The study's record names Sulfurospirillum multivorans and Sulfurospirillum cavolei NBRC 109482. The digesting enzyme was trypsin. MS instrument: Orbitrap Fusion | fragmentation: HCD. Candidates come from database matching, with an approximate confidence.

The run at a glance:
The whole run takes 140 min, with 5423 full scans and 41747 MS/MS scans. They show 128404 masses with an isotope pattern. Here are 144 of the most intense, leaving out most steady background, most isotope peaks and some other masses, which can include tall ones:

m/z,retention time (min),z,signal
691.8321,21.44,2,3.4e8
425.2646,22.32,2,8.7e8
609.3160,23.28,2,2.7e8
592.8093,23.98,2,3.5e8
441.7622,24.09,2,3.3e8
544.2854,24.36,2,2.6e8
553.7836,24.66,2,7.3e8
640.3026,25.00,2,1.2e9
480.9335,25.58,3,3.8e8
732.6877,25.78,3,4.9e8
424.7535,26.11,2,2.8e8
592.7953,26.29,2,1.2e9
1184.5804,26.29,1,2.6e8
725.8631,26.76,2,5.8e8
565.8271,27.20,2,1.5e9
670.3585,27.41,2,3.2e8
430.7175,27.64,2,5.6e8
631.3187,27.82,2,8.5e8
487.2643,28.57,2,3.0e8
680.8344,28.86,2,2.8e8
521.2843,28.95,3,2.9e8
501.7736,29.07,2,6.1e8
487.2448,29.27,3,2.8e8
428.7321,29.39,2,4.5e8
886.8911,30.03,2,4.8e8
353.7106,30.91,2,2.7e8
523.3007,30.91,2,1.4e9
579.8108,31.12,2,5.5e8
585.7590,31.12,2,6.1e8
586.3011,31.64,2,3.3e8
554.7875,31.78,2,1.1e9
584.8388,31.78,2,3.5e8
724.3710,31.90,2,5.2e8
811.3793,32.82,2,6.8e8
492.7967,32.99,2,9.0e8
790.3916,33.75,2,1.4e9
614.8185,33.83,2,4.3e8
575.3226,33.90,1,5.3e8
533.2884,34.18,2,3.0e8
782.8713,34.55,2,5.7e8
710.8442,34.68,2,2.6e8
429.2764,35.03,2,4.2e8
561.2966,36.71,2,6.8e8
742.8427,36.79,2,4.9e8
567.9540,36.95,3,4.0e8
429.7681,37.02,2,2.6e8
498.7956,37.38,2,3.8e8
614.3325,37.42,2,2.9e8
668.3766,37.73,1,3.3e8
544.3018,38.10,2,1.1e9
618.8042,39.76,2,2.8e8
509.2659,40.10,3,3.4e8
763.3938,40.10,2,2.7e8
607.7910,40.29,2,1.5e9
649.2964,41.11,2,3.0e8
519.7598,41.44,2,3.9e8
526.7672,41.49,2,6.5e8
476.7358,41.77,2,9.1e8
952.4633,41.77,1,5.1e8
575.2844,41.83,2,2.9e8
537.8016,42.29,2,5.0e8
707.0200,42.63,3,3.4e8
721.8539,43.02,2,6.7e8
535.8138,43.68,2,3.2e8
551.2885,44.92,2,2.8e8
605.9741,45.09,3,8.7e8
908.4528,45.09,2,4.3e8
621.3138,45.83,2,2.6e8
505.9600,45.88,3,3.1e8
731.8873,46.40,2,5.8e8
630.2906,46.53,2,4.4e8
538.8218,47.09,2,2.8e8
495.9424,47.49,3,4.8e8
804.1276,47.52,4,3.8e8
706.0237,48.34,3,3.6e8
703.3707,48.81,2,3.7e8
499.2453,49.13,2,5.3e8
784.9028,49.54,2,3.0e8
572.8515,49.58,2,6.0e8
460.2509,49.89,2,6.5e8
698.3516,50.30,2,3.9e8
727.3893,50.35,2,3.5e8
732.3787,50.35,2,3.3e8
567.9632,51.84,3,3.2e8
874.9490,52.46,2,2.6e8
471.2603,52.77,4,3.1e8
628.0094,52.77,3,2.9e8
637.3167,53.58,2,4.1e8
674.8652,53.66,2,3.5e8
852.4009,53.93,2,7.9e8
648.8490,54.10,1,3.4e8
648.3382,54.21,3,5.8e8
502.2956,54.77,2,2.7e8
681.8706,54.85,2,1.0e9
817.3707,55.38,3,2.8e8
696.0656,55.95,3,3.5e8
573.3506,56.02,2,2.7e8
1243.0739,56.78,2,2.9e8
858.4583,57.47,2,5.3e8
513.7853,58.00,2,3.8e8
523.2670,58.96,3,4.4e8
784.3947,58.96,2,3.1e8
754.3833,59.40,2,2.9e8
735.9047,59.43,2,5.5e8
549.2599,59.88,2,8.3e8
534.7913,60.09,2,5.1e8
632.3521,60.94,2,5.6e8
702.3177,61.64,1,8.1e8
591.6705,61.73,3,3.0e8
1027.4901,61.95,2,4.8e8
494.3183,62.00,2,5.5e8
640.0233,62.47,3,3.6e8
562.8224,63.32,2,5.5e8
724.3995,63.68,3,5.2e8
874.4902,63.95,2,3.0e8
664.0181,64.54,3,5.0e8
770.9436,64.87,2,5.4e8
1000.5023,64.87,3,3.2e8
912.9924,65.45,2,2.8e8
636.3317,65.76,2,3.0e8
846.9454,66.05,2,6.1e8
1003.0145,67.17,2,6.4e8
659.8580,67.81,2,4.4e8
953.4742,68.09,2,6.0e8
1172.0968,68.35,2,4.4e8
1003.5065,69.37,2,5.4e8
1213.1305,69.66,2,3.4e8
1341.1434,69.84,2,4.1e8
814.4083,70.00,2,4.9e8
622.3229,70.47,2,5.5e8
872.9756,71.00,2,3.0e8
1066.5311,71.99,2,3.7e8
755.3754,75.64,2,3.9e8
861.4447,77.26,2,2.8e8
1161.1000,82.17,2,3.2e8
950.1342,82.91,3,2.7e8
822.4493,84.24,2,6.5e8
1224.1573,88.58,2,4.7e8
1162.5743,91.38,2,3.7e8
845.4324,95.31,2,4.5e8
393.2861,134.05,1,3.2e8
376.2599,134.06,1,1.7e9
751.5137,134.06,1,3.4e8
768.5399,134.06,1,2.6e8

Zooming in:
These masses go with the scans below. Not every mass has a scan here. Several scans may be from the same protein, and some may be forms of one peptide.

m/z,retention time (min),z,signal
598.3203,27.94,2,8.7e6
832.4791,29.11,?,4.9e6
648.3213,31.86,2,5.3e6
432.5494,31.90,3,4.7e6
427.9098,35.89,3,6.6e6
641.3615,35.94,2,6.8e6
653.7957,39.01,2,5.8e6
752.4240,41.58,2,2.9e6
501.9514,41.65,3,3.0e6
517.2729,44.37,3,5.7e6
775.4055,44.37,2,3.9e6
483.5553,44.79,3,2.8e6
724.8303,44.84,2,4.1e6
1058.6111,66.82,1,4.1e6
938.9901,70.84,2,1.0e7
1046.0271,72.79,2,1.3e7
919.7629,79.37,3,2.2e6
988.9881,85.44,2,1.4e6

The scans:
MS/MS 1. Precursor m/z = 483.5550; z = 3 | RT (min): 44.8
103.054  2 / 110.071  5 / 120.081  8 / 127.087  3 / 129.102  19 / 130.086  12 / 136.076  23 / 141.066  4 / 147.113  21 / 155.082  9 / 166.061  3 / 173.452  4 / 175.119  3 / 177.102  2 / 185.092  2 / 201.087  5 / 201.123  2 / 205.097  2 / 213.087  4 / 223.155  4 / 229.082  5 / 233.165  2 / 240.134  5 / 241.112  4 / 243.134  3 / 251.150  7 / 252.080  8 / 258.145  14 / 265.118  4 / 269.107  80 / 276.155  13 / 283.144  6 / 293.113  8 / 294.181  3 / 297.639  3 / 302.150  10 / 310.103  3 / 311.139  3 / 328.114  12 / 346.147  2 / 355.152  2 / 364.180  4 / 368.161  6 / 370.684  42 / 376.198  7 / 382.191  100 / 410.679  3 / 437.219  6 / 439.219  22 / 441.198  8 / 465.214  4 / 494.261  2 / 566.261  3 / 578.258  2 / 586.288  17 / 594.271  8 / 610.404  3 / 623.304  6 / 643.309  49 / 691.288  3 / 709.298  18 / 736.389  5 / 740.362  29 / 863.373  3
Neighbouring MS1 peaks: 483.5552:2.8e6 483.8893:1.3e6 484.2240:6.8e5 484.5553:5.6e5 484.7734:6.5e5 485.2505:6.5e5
Assignment: MHIPDDPGFYEK (confident)
Identified fragments: 382.191 (b(3)); 269.107 (b(2)); 643.309 (y(5)); 370.684 (y(6)++); 740.362 (y(6)); 136.076 (imm. Y); 439.219 (y(3)); 147.113 (y(1)); 129.102 (y(1)-H2O); 709.298 (b(6)); 586.288 (y(4)); 258.145 (y(2)-H2O); 276.155 (y(2)); 130.086 (y(1)-NH3); 328.114 (internal-PDD); 302.150 (internal-PGF); 155.082 (internal-PG); 120.081 (imm. F); 441.198 (internal-IPDD); 594.271 (b(5)); 293.113 (internal-YE); 251.150 (internal-HI); 368.161 (internal-GFY); 283.144 (internal-FY-CO); 110.071 (imm. H); 265.118 (internal-YE-CO); 465.214 (internal-PGFY); 213.087 (internal-PD); 241.112 (a(2)); 223.155 (internal-HI-CO); 364.180 (b(3)-H2O); 311.139 (internal-FY); 863.373 (b(8)); 297.639 (b(5)++); 691.288 (b(6)-H2O); 127.087 (internal-PG-CO); 177.102 (internal-GF-CO); 185.092 (internal-PD-CO); 205.097 (internal-GF); 346.147 (b(6)-H2O++); 355.152 (b(6)++)

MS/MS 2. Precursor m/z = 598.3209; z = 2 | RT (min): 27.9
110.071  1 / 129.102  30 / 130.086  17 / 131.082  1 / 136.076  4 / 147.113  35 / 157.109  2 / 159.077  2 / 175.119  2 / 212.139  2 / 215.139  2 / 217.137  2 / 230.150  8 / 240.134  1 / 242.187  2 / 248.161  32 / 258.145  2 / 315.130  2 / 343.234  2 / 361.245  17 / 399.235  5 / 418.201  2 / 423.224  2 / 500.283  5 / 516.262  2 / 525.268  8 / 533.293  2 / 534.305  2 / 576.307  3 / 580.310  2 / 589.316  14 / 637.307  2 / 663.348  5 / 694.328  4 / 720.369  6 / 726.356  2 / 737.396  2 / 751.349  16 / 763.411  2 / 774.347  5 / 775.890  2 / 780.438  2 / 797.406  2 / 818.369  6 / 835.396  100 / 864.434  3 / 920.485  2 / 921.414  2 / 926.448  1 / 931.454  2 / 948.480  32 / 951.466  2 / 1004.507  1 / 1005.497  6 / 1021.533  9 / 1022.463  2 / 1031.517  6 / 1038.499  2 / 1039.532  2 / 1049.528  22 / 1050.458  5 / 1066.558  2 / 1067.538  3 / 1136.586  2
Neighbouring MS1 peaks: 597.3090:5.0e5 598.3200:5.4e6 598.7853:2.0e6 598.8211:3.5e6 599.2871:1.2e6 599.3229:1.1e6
Assignment: RIETYGDLTK (confident)
Identified fragments: 835.396 (b(7)); 147.113 (y(1)); 248.161 (y(2)); 948.480 (b(8)); 129.102 (y(1)-H2O); 1049.528 (b(9)); 361.245 (y(3)); 130.086 (y(1)-NH3); 589.316 (precursor-H2O++); 1021.533 (a(9)); 230.150 (y(2)-H2O); 525.268 (b(9)++); 818.369 (b(7)-NH3); 1031.517 (b(9)-H2O); 720.369 (b(6)); 663.348 (b(5)); 399.235 (b(3)); 500.283 (b(4)); 136.076 (imm. Y); 533.293 (y(5)); 215.139 (internal-LT); 343.234 (y(3)-H2O); 1039.532 (y(9)); 797.406 (y(7)); 418.201 (b(7)++); 258.145 (y(5)-H2O++); 920.485 (a(8)); 516.262 (y(5)-NH3); 931.454 (b(8)-NH3); 926.448 (y(8))
Looks chimeric with: MLEREDFEK, charge 2, m/z 598.78; its peaks: 423.224 (y(3)); 774.347 (b(6)); 921.414 (b(7)); 1050.458 (b(8))

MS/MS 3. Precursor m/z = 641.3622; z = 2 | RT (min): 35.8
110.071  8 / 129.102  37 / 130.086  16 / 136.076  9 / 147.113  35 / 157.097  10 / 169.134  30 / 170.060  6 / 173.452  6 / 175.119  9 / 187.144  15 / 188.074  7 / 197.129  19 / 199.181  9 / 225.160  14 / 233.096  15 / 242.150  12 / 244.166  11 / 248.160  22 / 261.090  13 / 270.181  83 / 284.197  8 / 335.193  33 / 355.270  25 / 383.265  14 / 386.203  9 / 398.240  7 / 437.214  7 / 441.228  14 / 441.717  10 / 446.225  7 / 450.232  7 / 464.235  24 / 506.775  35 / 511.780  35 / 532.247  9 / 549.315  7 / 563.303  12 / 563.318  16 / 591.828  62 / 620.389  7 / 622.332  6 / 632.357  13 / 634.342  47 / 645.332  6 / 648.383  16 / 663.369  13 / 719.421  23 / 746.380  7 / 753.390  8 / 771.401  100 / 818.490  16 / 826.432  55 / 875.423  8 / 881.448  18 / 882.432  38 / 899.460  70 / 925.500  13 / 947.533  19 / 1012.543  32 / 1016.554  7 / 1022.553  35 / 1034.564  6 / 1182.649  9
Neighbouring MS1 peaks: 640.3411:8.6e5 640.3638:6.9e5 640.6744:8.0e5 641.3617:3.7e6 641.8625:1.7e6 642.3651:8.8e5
Assignment: VGLIQHAVESTK (confident)
Identified fragments: 771.401 (y(7)); 270.181 (b(3)); 899.460 (y(8)); 591.828 (y(11)++); 634.342 (y(6)); 882.432 (y(8)-NH3); 129.102 (a(2)); 506.775 (y(9)++); 147.113 (y(1)); 335.193 (y(3)); 1012.543 (y(9)); 355.270 (a(4)); 464.235 (y(4)); 719.421 (b(7)); 248.160 (y(2)); 947.533 (b(9)); 881.448 (y(8)-H2O); 818.490 (b(8)); 563.318 (y(10)++); 648.383 (b(6)); 130.086 (y(1)-NH3); 383.265 (b(4)); 441.228 (y(8)-H2O++); 632.357 (precursor-H2O++); 563.303 (y(5)); 242.150 (internal-IQ); 157.097 (b(2)); 441.717 (y(8)-NH3++); 386.203 (y(7)++); 1182.649 (y(11)); 110.071 (imm. H); 753.390 (y(7)-H2O); 284.197 (internal-GLI); 620.389 (a(6)); 437.214 (internal-HAVE); 450.232 (y(8)++); 1016.554 (b(10)-H2O); 446.225 (y(4)-H2O); 1034.564 (b(10))
Looks chimeric with: MEPVYSTNITK, charge 2, m/z 641.82; its peaks: 261.090 (b(2)); 663.369 (y(6)); 826.432 (y(7)); 925.500 (y(8)); 1022.553 (y(9))

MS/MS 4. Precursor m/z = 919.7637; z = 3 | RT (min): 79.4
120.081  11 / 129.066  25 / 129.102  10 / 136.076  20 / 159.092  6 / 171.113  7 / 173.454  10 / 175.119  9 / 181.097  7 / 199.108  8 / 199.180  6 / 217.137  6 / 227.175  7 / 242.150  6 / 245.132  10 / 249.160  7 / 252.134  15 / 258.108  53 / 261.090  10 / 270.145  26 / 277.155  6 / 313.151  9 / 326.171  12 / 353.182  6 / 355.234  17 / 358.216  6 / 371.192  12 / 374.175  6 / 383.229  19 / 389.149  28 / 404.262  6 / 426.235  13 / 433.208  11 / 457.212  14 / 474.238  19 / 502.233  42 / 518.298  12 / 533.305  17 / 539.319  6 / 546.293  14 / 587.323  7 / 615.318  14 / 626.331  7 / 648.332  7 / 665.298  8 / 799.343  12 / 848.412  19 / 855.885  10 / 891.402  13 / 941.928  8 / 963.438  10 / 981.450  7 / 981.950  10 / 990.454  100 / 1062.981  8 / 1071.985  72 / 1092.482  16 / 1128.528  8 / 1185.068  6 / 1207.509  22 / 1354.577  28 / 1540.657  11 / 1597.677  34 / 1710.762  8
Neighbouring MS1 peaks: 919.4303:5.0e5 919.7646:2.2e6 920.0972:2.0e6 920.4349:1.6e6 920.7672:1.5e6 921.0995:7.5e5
Assignment: GAEMLIYPTAIGWFDEDAEDEKTR (confident)
Identified fragments: 990.454 (y(17)++); 1071.985 (y(18)++); 258.108 (b(3)); 502.233 (b(5)); 1597.677 (y(13)); 1354.577 (y(11)); 389.149 (b(4)); 270.145 (internal-PTA); 129.066 (b(2)); 1207.509 (y(10)); 136.076 (imm. Y); 848.412 (y(7)); 383.229 (internal-PTAI); 474.238 (a(5)); 533.305 (y(4)); 1092.482 (y(9)); 252.134 (internal-PTA-H2O); 615.318 (b(6)); 891.402 (y(15)++); 799.343 (y(13)++); 1540.657 (y(12)); 120.081 (imm. F); 433.208 (internal-YPTA); 261.090 (internal-EM); 981.950 (y(17)-H2O++ iso1); 245.132 (internal-ML); 855.885 (y(14)++); 963.438 (y(8)); 175.119 (y(1)); 199.108 (internal-PT); 1062.981 (y(18)-H2O++); 941.928 (y(16)++); 1128.528 (y(19)++); 1710.762 (y(14)); 981.450 (y(17)-H2O++); 626.331 (internal-PTAIGW); 648.332 (y(5)); 181.097 (internal-PT-H2O); 227.175 (internal-LI); 587.323 (a(6)); 249.160 (internal-IY-CO); 171.113 (internal-IG); 374.175 (internal-EML); 217.137 (internal-ML-CO); 242.150 (internal-AIG); 404.262 (y(3)); 159.092 (imm. W); 358.216 (internal-MLI); 1185.068 (y(20)++); 277.155 (internal-IY); 199.180 (internal-LI-CO)

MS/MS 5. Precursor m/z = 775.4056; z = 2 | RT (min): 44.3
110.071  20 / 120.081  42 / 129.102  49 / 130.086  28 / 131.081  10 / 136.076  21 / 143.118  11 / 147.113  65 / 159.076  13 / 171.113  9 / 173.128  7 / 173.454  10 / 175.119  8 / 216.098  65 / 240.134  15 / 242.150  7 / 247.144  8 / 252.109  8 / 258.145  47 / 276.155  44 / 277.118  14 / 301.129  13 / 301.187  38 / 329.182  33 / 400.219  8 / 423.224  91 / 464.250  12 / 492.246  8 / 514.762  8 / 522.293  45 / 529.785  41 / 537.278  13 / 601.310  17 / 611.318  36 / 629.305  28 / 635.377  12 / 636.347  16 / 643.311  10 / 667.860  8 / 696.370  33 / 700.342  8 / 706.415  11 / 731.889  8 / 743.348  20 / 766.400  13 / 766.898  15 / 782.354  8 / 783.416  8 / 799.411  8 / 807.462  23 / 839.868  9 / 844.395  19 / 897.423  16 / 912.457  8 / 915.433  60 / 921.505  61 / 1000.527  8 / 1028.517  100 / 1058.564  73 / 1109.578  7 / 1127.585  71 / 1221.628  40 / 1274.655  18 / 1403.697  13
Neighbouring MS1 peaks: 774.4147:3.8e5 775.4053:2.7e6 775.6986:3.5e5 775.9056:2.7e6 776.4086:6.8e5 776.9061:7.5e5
Assignment: SAGLYHNTAIVFEK (confident)
Identified fragments: 1028.517 (b(10)); 423.224 (y(3)); 1058.564 (y(9)); 1127.585 (b(11)); 216.098 (b(3)); 147.113 (y(1)); 921.505 (y(8)); 915.433 (b(9)); 129.102 (y(1)-H2O); 258.145 (y(2)-H2O); 522.293 (y(4)); 276.155 (y(2)); 120.081 (imm. F); 529.785 (y(9)++); 1221.628 (y(10)); 301.187 (a(4)); 611.318 (y(10)++); 696.370 (y(12)++); 329.182 (b(4)); 130.086 (y(1)-NH3); 629.305 (b(6)); 807.462 (y(7)); 136.076 (imm. Y); 110.071 (imm. H); 743.348 (b(7)); 844.395 (b(8)); 1274.655 (b(12)); 601.310 (a(6)); 897.423 (b(9)-H2O); 766.898 (precursor-NH3++); 277.118 (internal-FE); 159.076 (b(2)); 301.129 (internal-YH); 766.400 (precursor-H2O++); 1403.697 (b(13)); 464.250 (a(5)); 635.377 (y(5)); 706.415 (y(6)); 143.118 (internal-GL-CO); 131.081 (a(2)); 171.113 (internal-GL); 247.144 (internal-VF); 667.860 (y(11)++); 1000.527 (a(10)); 400.219 (internal-NTAI); 731.889 (y(13)++); 492.246 (b(5)); 252.109 (internal-HN); 514.762 (b(10)++); 1109.578 (b(11)-H2O); 242.150 (internal-AGL)

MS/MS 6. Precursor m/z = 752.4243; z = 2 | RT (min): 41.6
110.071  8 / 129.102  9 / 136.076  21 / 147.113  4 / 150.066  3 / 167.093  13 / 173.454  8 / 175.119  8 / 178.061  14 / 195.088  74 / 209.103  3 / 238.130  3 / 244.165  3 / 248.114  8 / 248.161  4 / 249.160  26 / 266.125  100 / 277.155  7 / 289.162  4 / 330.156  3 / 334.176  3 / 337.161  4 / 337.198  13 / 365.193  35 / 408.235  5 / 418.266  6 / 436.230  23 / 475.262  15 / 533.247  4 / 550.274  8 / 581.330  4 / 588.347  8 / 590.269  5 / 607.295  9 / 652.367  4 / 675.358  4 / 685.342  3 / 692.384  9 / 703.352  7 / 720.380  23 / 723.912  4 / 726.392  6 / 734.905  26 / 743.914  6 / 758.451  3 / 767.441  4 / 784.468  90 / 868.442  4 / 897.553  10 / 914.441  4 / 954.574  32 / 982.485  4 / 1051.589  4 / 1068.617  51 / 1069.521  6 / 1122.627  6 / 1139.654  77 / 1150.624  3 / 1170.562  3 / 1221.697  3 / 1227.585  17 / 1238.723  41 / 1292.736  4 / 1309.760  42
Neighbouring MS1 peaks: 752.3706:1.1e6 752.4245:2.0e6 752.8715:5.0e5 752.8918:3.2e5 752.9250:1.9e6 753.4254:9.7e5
Assignment: GHAVANGLPVISVNR (confident)
Identified fragments: 266.125 (b(3)); 784.468 (y(7)); 1139.654 (y(11)); 195.088 (b(2)); 1068.617 (y(10)); 1309.760 (y(13)); 1238.723 (y(12)); 365.193 (b(4)); 954.574 (y(9)); 436.230 (b(5)); 720.380 (b(8)); 475.262 (y(4)); 167.093 (a(2)); 337.198 (a(4)); 897.553 (y(8)); 607.295 (b(7)); 692.384 (a(8)); 550.274 (b(6)); 175.119 (y(1)); 248.114 (b(3)-H2O); 110.071 (imm. H); 588.347 (y(5)); 703.352 (b(8)-NH3); 743.914 (precursor-NH3++); 1122.627 (y(11)-NH3); 408.235 (a(5)); 590.269 (b(7)-NH3); 1292.736 (y(13)-NH3); 767.441 (y(7)-NH3); 289.162 (y(2)); 533.247 (b(6)-NH3); 1051.589 (y(10)-NH3); 723.912 (y(14)++); 209.103 (internal-HA); 238.130 (a(3)); 1221.697 (y(12)-NH3)
Looks chimeric with: YLGTSNDTAYGLTK, charge 2, m/z 752.37; its peaks: 147.113 (y(1)); 248.161 (y(2)); 277.155 (b(2)); 334.176 (b(3)); 418.266 (y(4)); 581.330 (y(5)); 652.367 (y(6)); 868.442 (y(8)); 982.485 (y(9)); 1069.521 (y(10)); 1170.562 (y(11)); 1227.585 (y(12))

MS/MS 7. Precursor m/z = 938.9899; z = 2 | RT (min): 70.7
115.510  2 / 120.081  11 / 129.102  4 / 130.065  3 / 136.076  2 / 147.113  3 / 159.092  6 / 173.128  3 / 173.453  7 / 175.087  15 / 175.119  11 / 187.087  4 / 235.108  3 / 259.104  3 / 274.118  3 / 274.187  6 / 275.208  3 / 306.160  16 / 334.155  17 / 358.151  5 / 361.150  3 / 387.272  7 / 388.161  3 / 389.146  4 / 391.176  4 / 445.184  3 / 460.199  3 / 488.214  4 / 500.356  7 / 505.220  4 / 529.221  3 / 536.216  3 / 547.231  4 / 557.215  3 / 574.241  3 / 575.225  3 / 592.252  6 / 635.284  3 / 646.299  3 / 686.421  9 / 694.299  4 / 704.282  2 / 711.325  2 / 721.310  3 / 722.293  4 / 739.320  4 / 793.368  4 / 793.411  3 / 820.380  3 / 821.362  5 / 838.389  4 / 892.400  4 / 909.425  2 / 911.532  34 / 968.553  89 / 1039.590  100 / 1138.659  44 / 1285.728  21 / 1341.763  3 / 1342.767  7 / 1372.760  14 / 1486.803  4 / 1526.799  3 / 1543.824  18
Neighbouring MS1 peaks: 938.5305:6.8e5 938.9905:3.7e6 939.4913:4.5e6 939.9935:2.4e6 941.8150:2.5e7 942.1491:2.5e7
Assignment: FWGNSFVAGPQGEIIVR (confident)
Identified fragments: 1039.590 (y(10)); 968.553 (y(9)); 1138.659 (y(11)); 911.532 (y(8)); 1285.728 (y(12)); 1543.824 (y(15)); 334.155 (b(2)); 306.160 (a(2)); 1372.760 (y(13)); 120.081 (imm. F); 175.119 (y(1)); 686.421 (y(6)); 500.356 (y(4)); 387.272 (y(3)); 159.092 (imm. W); 274.187 (y(2)); 592.252 (b(5)); 358.151 (internal-WGN); 821.362 (b(7)-NH3); 722.293 (b(6)-NH3); 505.220 (b(4)); 391.176 (b(3)); 1486.803 (y(14)); 739.320 (b(6)); 892.400 (b(8)-NH3); 838.389 (b(7)); 721.310 (b(6)-H2O); 574.241 (b(5)-H2O); 259.104 (internal-GNS); 235.108 (internal-SF); 445.184 (internal-WGNS); 575.225 (b(5)-NH3); 1526.799 (y(15)-NH3); 820.380 (b(7)-H2O); 711.325 (a(6)); 909.425 (b(8))

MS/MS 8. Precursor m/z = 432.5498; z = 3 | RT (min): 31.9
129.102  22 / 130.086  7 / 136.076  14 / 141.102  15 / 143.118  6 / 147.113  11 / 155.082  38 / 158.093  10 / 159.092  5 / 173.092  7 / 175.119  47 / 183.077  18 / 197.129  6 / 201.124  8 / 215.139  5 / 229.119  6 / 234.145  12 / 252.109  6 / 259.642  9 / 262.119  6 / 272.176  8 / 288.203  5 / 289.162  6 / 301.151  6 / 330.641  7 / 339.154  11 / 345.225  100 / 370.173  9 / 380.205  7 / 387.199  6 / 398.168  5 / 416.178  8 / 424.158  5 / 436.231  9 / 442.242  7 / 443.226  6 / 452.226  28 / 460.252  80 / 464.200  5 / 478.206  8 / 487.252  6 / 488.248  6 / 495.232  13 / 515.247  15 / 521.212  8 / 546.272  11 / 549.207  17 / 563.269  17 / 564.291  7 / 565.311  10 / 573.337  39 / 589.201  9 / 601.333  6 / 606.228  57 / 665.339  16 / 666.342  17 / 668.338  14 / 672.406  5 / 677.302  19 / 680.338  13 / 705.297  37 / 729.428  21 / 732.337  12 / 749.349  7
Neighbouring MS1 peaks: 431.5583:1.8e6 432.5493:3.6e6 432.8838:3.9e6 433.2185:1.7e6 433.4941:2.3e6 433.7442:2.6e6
Assignment: EADNHGVLDGIR (confident)
Identified fragments: 345.225 (y(3)); 460.252 (y(4)); 606.228 (b(6)-H2O); 175.119 (y(1)); 573.337 (y(5)); 705.297 (b(7)-H2O); 729.428 (y(7)); 183.077 (b(2)-H2O); 549.207 (b(5)-H2O); 158.093 (y(1)-NH3); 201.124 (internal-LD-CO); 173.092 (a(2)); 442.242 (y(4)-H2O); 252.109 (internal-NH); 229.119 (internal-LD); 443.226 (y(4)-NH3); 672.406 (y(6)); 288.203 (y(2)); 424.158 (internal-DNHG)
Looks chimeric with: KGDDVITQNFR, charge 3, m/z 431.56; its peaks: 301.151 (b(3)); 416.178 (b(4)); 436.231 (y(3)); 515.247 (b(5)); 564.291 (y(4)); 665.339 (y(5))

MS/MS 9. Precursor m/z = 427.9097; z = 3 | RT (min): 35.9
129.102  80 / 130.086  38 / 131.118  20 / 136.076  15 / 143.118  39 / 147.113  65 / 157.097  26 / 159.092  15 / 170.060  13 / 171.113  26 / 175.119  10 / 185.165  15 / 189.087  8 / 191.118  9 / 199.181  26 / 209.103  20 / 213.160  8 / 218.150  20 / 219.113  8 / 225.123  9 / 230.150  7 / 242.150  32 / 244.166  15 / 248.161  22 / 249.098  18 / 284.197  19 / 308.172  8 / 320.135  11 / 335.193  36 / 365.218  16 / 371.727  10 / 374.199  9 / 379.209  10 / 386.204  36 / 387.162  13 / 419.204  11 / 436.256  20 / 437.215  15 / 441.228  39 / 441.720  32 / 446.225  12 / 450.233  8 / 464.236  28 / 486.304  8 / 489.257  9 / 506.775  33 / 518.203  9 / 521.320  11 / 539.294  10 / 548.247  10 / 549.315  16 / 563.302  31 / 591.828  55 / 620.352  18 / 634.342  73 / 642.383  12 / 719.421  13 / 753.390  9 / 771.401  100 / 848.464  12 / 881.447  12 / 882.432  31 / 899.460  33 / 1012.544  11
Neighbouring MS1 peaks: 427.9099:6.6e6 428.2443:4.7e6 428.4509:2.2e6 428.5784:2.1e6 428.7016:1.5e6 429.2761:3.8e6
The same neutral mass as scan 3, in a different charge state and at about the same time. Recurring here: that scan's y(6), y(7), y(7)++, y(8), y(8)++, y(9), y(9)++ and y(11)++.
Assignment: VGLIQHAVESTK (confident)
Identified fragments: 771.401 (y(7)); 129.102 (a(2)); 634.342 (y(6)); 147.113 (y(1)); 591.828 (y(11)++); 441.228 (y(8)-H2O++); 143.118 (internal-GL-CO); 130.086 (y(1)-NH3); 335.193 (y(3)); 386.204 (y(7)++); 506.775 (y(9)++); 899.460 (y(8)); 242.150 (internal-IQ); 441.720 (y(8)-NH3++); 563.302 (y(5)); 882.432 (y(8)-NH3); 464.236 (y(4)); 171.113 (internal-GL); 157.097 (b(2)); 248.161 (y(2)); 209.103 (internal-HA); 284.197 (internal-GLI); 437.215 (internal-HAVE); 719.421 (b(7)); 881.447 (y(8)-H2O); 446.225 (y(4)-H2O); 1012.544 (y(9)); 379.209 (internal-IQH); 753.390 (y(7)-H2O); 189.087 (internal-ST); 450.233 (y(8)++); 308.172 (internal-HAV); 230.150 (y(2)-H2O)

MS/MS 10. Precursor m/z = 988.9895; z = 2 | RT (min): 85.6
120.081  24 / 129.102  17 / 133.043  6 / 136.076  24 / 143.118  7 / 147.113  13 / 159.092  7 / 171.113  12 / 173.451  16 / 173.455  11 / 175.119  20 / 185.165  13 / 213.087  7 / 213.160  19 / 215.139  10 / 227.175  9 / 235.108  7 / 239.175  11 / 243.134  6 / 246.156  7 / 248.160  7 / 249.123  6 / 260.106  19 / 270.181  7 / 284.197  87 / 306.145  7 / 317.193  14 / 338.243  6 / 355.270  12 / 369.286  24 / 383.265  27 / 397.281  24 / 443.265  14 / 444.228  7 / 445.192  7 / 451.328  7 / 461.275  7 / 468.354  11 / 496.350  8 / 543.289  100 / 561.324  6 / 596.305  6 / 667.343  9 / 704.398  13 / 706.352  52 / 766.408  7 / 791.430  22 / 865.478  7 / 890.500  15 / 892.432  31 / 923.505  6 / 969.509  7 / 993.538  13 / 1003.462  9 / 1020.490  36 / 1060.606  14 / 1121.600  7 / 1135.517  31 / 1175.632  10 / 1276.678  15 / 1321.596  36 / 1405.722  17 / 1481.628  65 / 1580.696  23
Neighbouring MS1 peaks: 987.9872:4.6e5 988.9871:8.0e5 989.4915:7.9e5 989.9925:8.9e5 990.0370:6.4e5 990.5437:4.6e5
Assignment: LGLLVC[Carbamidomethyl]WDQWYPEAAR (confident)
Identified fragments: 543.289 (y(5)); 284.197 (b(3)); 1481.628 (y(11)); 706.352 (y(6)); 1020.490 (y(8)); 1321.596 (y(10)); 1135.517 (y(9)); 892.432 (y(7)); 383.265 (internal-GLLV); 136.076 (imm. Y); 397.281 (b(4)); 369.286 (a(4)); 1580.696 (y(12)); 175.119 (y(1)); 213.160 (internal-LV); 260.106 (internal-VC[Carbamidomethyl]); 317.193 (y(3)); 185.165 (internal-LV-CO); 171.113 (b(2)); 468.354 (a(5)); 1003.462 (y(8)-NH3); 227.175 (internal-LL); 496.350 (b(5)); 246.156 (y(2)); 143.118 (a(2)); 159.092 (imm. W); 133.043 (imm. C(cam))

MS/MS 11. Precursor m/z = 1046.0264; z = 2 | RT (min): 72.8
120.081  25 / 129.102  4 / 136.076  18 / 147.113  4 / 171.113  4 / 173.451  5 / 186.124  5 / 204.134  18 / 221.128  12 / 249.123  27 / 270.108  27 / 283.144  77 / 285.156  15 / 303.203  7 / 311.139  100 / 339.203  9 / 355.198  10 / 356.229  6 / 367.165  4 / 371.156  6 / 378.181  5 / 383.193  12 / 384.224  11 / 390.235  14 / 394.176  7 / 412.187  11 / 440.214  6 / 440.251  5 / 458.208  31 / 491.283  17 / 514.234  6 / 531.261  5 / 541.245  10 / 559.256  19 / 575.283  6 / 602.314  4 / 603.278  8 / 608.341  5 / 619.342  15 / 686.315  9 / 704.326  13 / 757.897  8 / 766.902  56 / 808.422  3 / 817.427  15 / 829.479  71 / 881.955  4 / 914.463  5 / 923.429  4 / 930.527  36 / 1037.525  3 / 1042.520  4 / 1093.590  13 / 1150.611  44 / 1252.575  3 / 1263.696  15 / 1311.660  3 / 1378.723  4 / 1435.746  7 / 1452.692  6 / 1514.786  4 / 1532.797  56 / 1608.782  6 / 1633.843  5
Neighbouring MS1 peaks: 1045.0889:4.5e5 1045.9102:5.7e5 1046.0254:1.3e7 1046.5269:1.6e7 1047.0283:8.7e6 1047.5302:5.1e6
Assignment: FYFTPGDLGYTPIQTSVGK (confident)
Identified fragments: 311.139 (b(2)); 283.144 (a(2)); 829.479 (y(8)); 766.902 (y(15)++); 1532.797 (y(15)); 1150.611 (y(11)); 930.527 (y(9)); 458.208 (b(3)); 270.108 (internal-PGD); 249.123 (internal-FT); 120.081 (imm. F); 559.256 (b(4)); 136.076 (imm. Y); 204.134 (y(2)); 491.283 (y(5)); 817.427 (y(16)++); 1263.696 (y(12)); 619.342 (y(6)); 390.235 (y(4)); 1093.590 (y(10)); 383.193 (internal-PGDL); 221.128 (internal-FT-CO); 412.187 (internal-YFT); 541.245 (b(4)-H2O); 339.203 (internal-PIQ); 603.278 (internal-PGDLGY); 757.897 (y(15)-H2O++); 394.176 (internal-YFT-H2O); 303.203 (y(3)); 1435.746 (y(14)); 371.156 (internal-TPGD); 440.214 (internal-PGDLG); 531.261 (a(4)); 1633.843 (y(16)); 186.124 (y(2)-H2O); 440.251 (internal-TPIQ); 1378.723 (y(13)); 147.113 (y(1)); 1514.786 (y(15)-H2O); 881.955 (y(17)-H2O++); 602.314 (y(6)-NH3); 129.102 (y(1)-H2O); 923.429 (b(8)-H2O); 808.422 (y(16)-H2O++)
Looks chimeric with: GINVVGVSIDSQFSHFAWK, charge 2, m/z 1046.04; its peaks: 171.113 (b(2)); 285.156 (b(3)); 384.224 (b(4)); 1252.575 (y(10)); 1452.692 (y(12)); 1608.782 (y(14))

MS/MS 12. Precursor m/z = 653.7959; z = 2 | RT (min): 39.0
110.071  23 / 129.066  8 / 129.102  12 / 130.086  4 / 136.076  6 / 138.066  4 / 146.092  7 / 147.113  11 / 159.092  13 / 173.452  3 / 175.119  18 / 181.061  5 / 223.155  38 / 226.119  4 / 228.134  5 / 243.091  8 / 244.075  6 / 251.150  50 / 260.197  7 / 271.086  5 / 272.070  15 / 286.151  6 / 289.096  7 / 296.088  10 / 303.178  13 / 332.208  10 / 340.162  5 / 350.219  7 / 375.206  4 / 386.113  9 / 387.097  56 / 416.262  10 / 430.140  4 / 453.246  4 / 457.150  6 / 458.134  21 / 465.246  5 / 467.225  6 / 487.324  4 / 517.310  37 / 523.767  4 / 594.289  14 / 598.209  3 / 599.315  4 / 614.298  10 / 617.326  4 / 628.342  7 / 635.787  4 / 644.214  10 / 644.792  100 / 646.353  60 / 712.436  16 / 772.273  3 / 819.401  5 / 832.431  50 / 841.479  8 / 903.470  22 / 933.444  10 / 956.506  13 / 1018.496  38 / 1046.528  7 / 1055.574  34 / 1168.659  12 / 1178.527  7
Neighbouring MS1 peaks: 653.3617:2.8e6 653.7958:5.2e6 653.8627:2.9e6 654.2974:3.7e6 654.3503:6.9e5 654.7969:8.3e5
Assignment: QC[Carbamidomethyl]DAWETIQR (confident)
Identified fragments: 644.792 (precursor-H2O++); 646.353 (y(5)); 387.097 (b(3)-NH3); 832.431 (y(6)); 1018.496 (y(8)); 517.310 (y(4)); 903.470 (y(7)); 458.134 (b(4)-NH3); 175.119 (y(1)); 272.070 (b(2)-NH3); 303.178 (y(2)); 159.092 (imm. W); 644.214 (b(5)-NH3); 416.262 (y(3)); 386.113 (b(3)-H2O); 628.342 (y(5)-H2O); 1178.527 (y(9)); 289.096 (b(2)); 457.150 (b(4)-H2O); 286.151 (y(2)-NH3); 271.086 (b(2)-H2O); 772.273 (b(6)-H2O)
Looks chimeric with: HLVDEPQNLIK, charge 2, m/z 653.36; its peaks: 147.113 (y(1)); 251.150 (b(2)); 260.197 (y(2)); 350.219 (b(3)); 465.246 (b(4)); 487.324 (y(4)); 594.289 (b(5)); 712.436 (y(6)); 819.401 (b(7)); 841.479 (y(7)); 933.444 (b(8)); 956.506 (y(8)); 1046.528 (b(9)); 1055.574 (y(9)); 1168.659 (y(10))

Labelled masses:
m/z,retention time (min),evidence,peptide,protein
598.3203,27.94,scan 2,RIETYGDLTK,N-carbamoylputrescine amidase (A0AA86DYP3)
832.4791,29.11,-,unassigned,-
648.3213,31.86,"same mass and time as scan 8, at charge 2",EADNHGVLDGIR,N-carbamoylputrescine amidase (A0AA86DYP3)
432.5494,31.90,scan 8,EADNHGVLDGIR,N-carbamoylputrescine amidase (A0AA86DYP3)
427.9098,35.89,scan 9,VGLIQHAVESTK,N-carbamoylputrescine amidase (A0AA86DYP3)
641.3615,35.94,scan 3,VGLIQHAVESTK,N-carbamoylputrescine amidase (A0AA86DYP3)
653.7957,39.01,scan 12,QC[Carbamidomethyl]DAWETIQR,N-carbamoylputrescine amidase (A0AA86DYP3)
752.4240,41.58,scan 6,GHAVANGLPVISVNR,N-carbamoylputrescine amidase (A0AA86DYP3)
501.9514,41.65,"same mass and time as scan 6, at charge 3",GHAVANGLPVISVNR,N-carbamoylputrescine amidase (A0AA86DYP3)
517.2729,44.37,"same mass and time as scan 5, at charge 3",SAGLYHNTAIVFEK,N-carbamoylputrescine amidase (A0AA86DYP3)
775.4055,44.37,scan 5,SAGLYHNTAIVFEK,N-carbamoylputrescine amidase (A0AA86DYP3)
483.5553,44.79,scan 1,MHIPDDPGFYEK,N-carbamoylputrescine amidase (A0AA86DYP3)
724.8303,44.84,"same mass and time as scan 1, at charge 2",MHIPDDPGFYEK,N-carbamoylputrescine amidase (A0AA86DYP3)
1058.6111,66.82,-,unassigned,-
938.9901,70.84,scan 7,FWGNSFVAGPQGEIIVR,N-carbamoylputrescine amidase (A0AA86DYP3)
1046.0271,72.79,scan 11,FYFTPGDLGYTPIQTSVGK,N-carbamoylputrescine amidase (A0AA86DYP3)
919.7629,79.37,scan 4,GAEMLIYPTAIGWFDEDAEDEKTR,N-carbamoylputrescine amidase (A0AA86DYP3)
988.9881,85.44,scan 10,LGLLVC[Carbamidomethyl]WDQWYPEAAR,N-carbamoylputrescine amidase (A0AA86DYP3)

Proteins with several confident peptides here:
- Scans 1, 2, 3, 4, 5, 6, 7, 8, 9, 10, 11 and 12: 11 peptides of N-carbamoylputrescine amidase (SMUL_2220, A0AA86DYP3). These scans cover residues 3-14, 89-102, 113-159, 165-213, 217-245 and 277-286 of its 290 residues.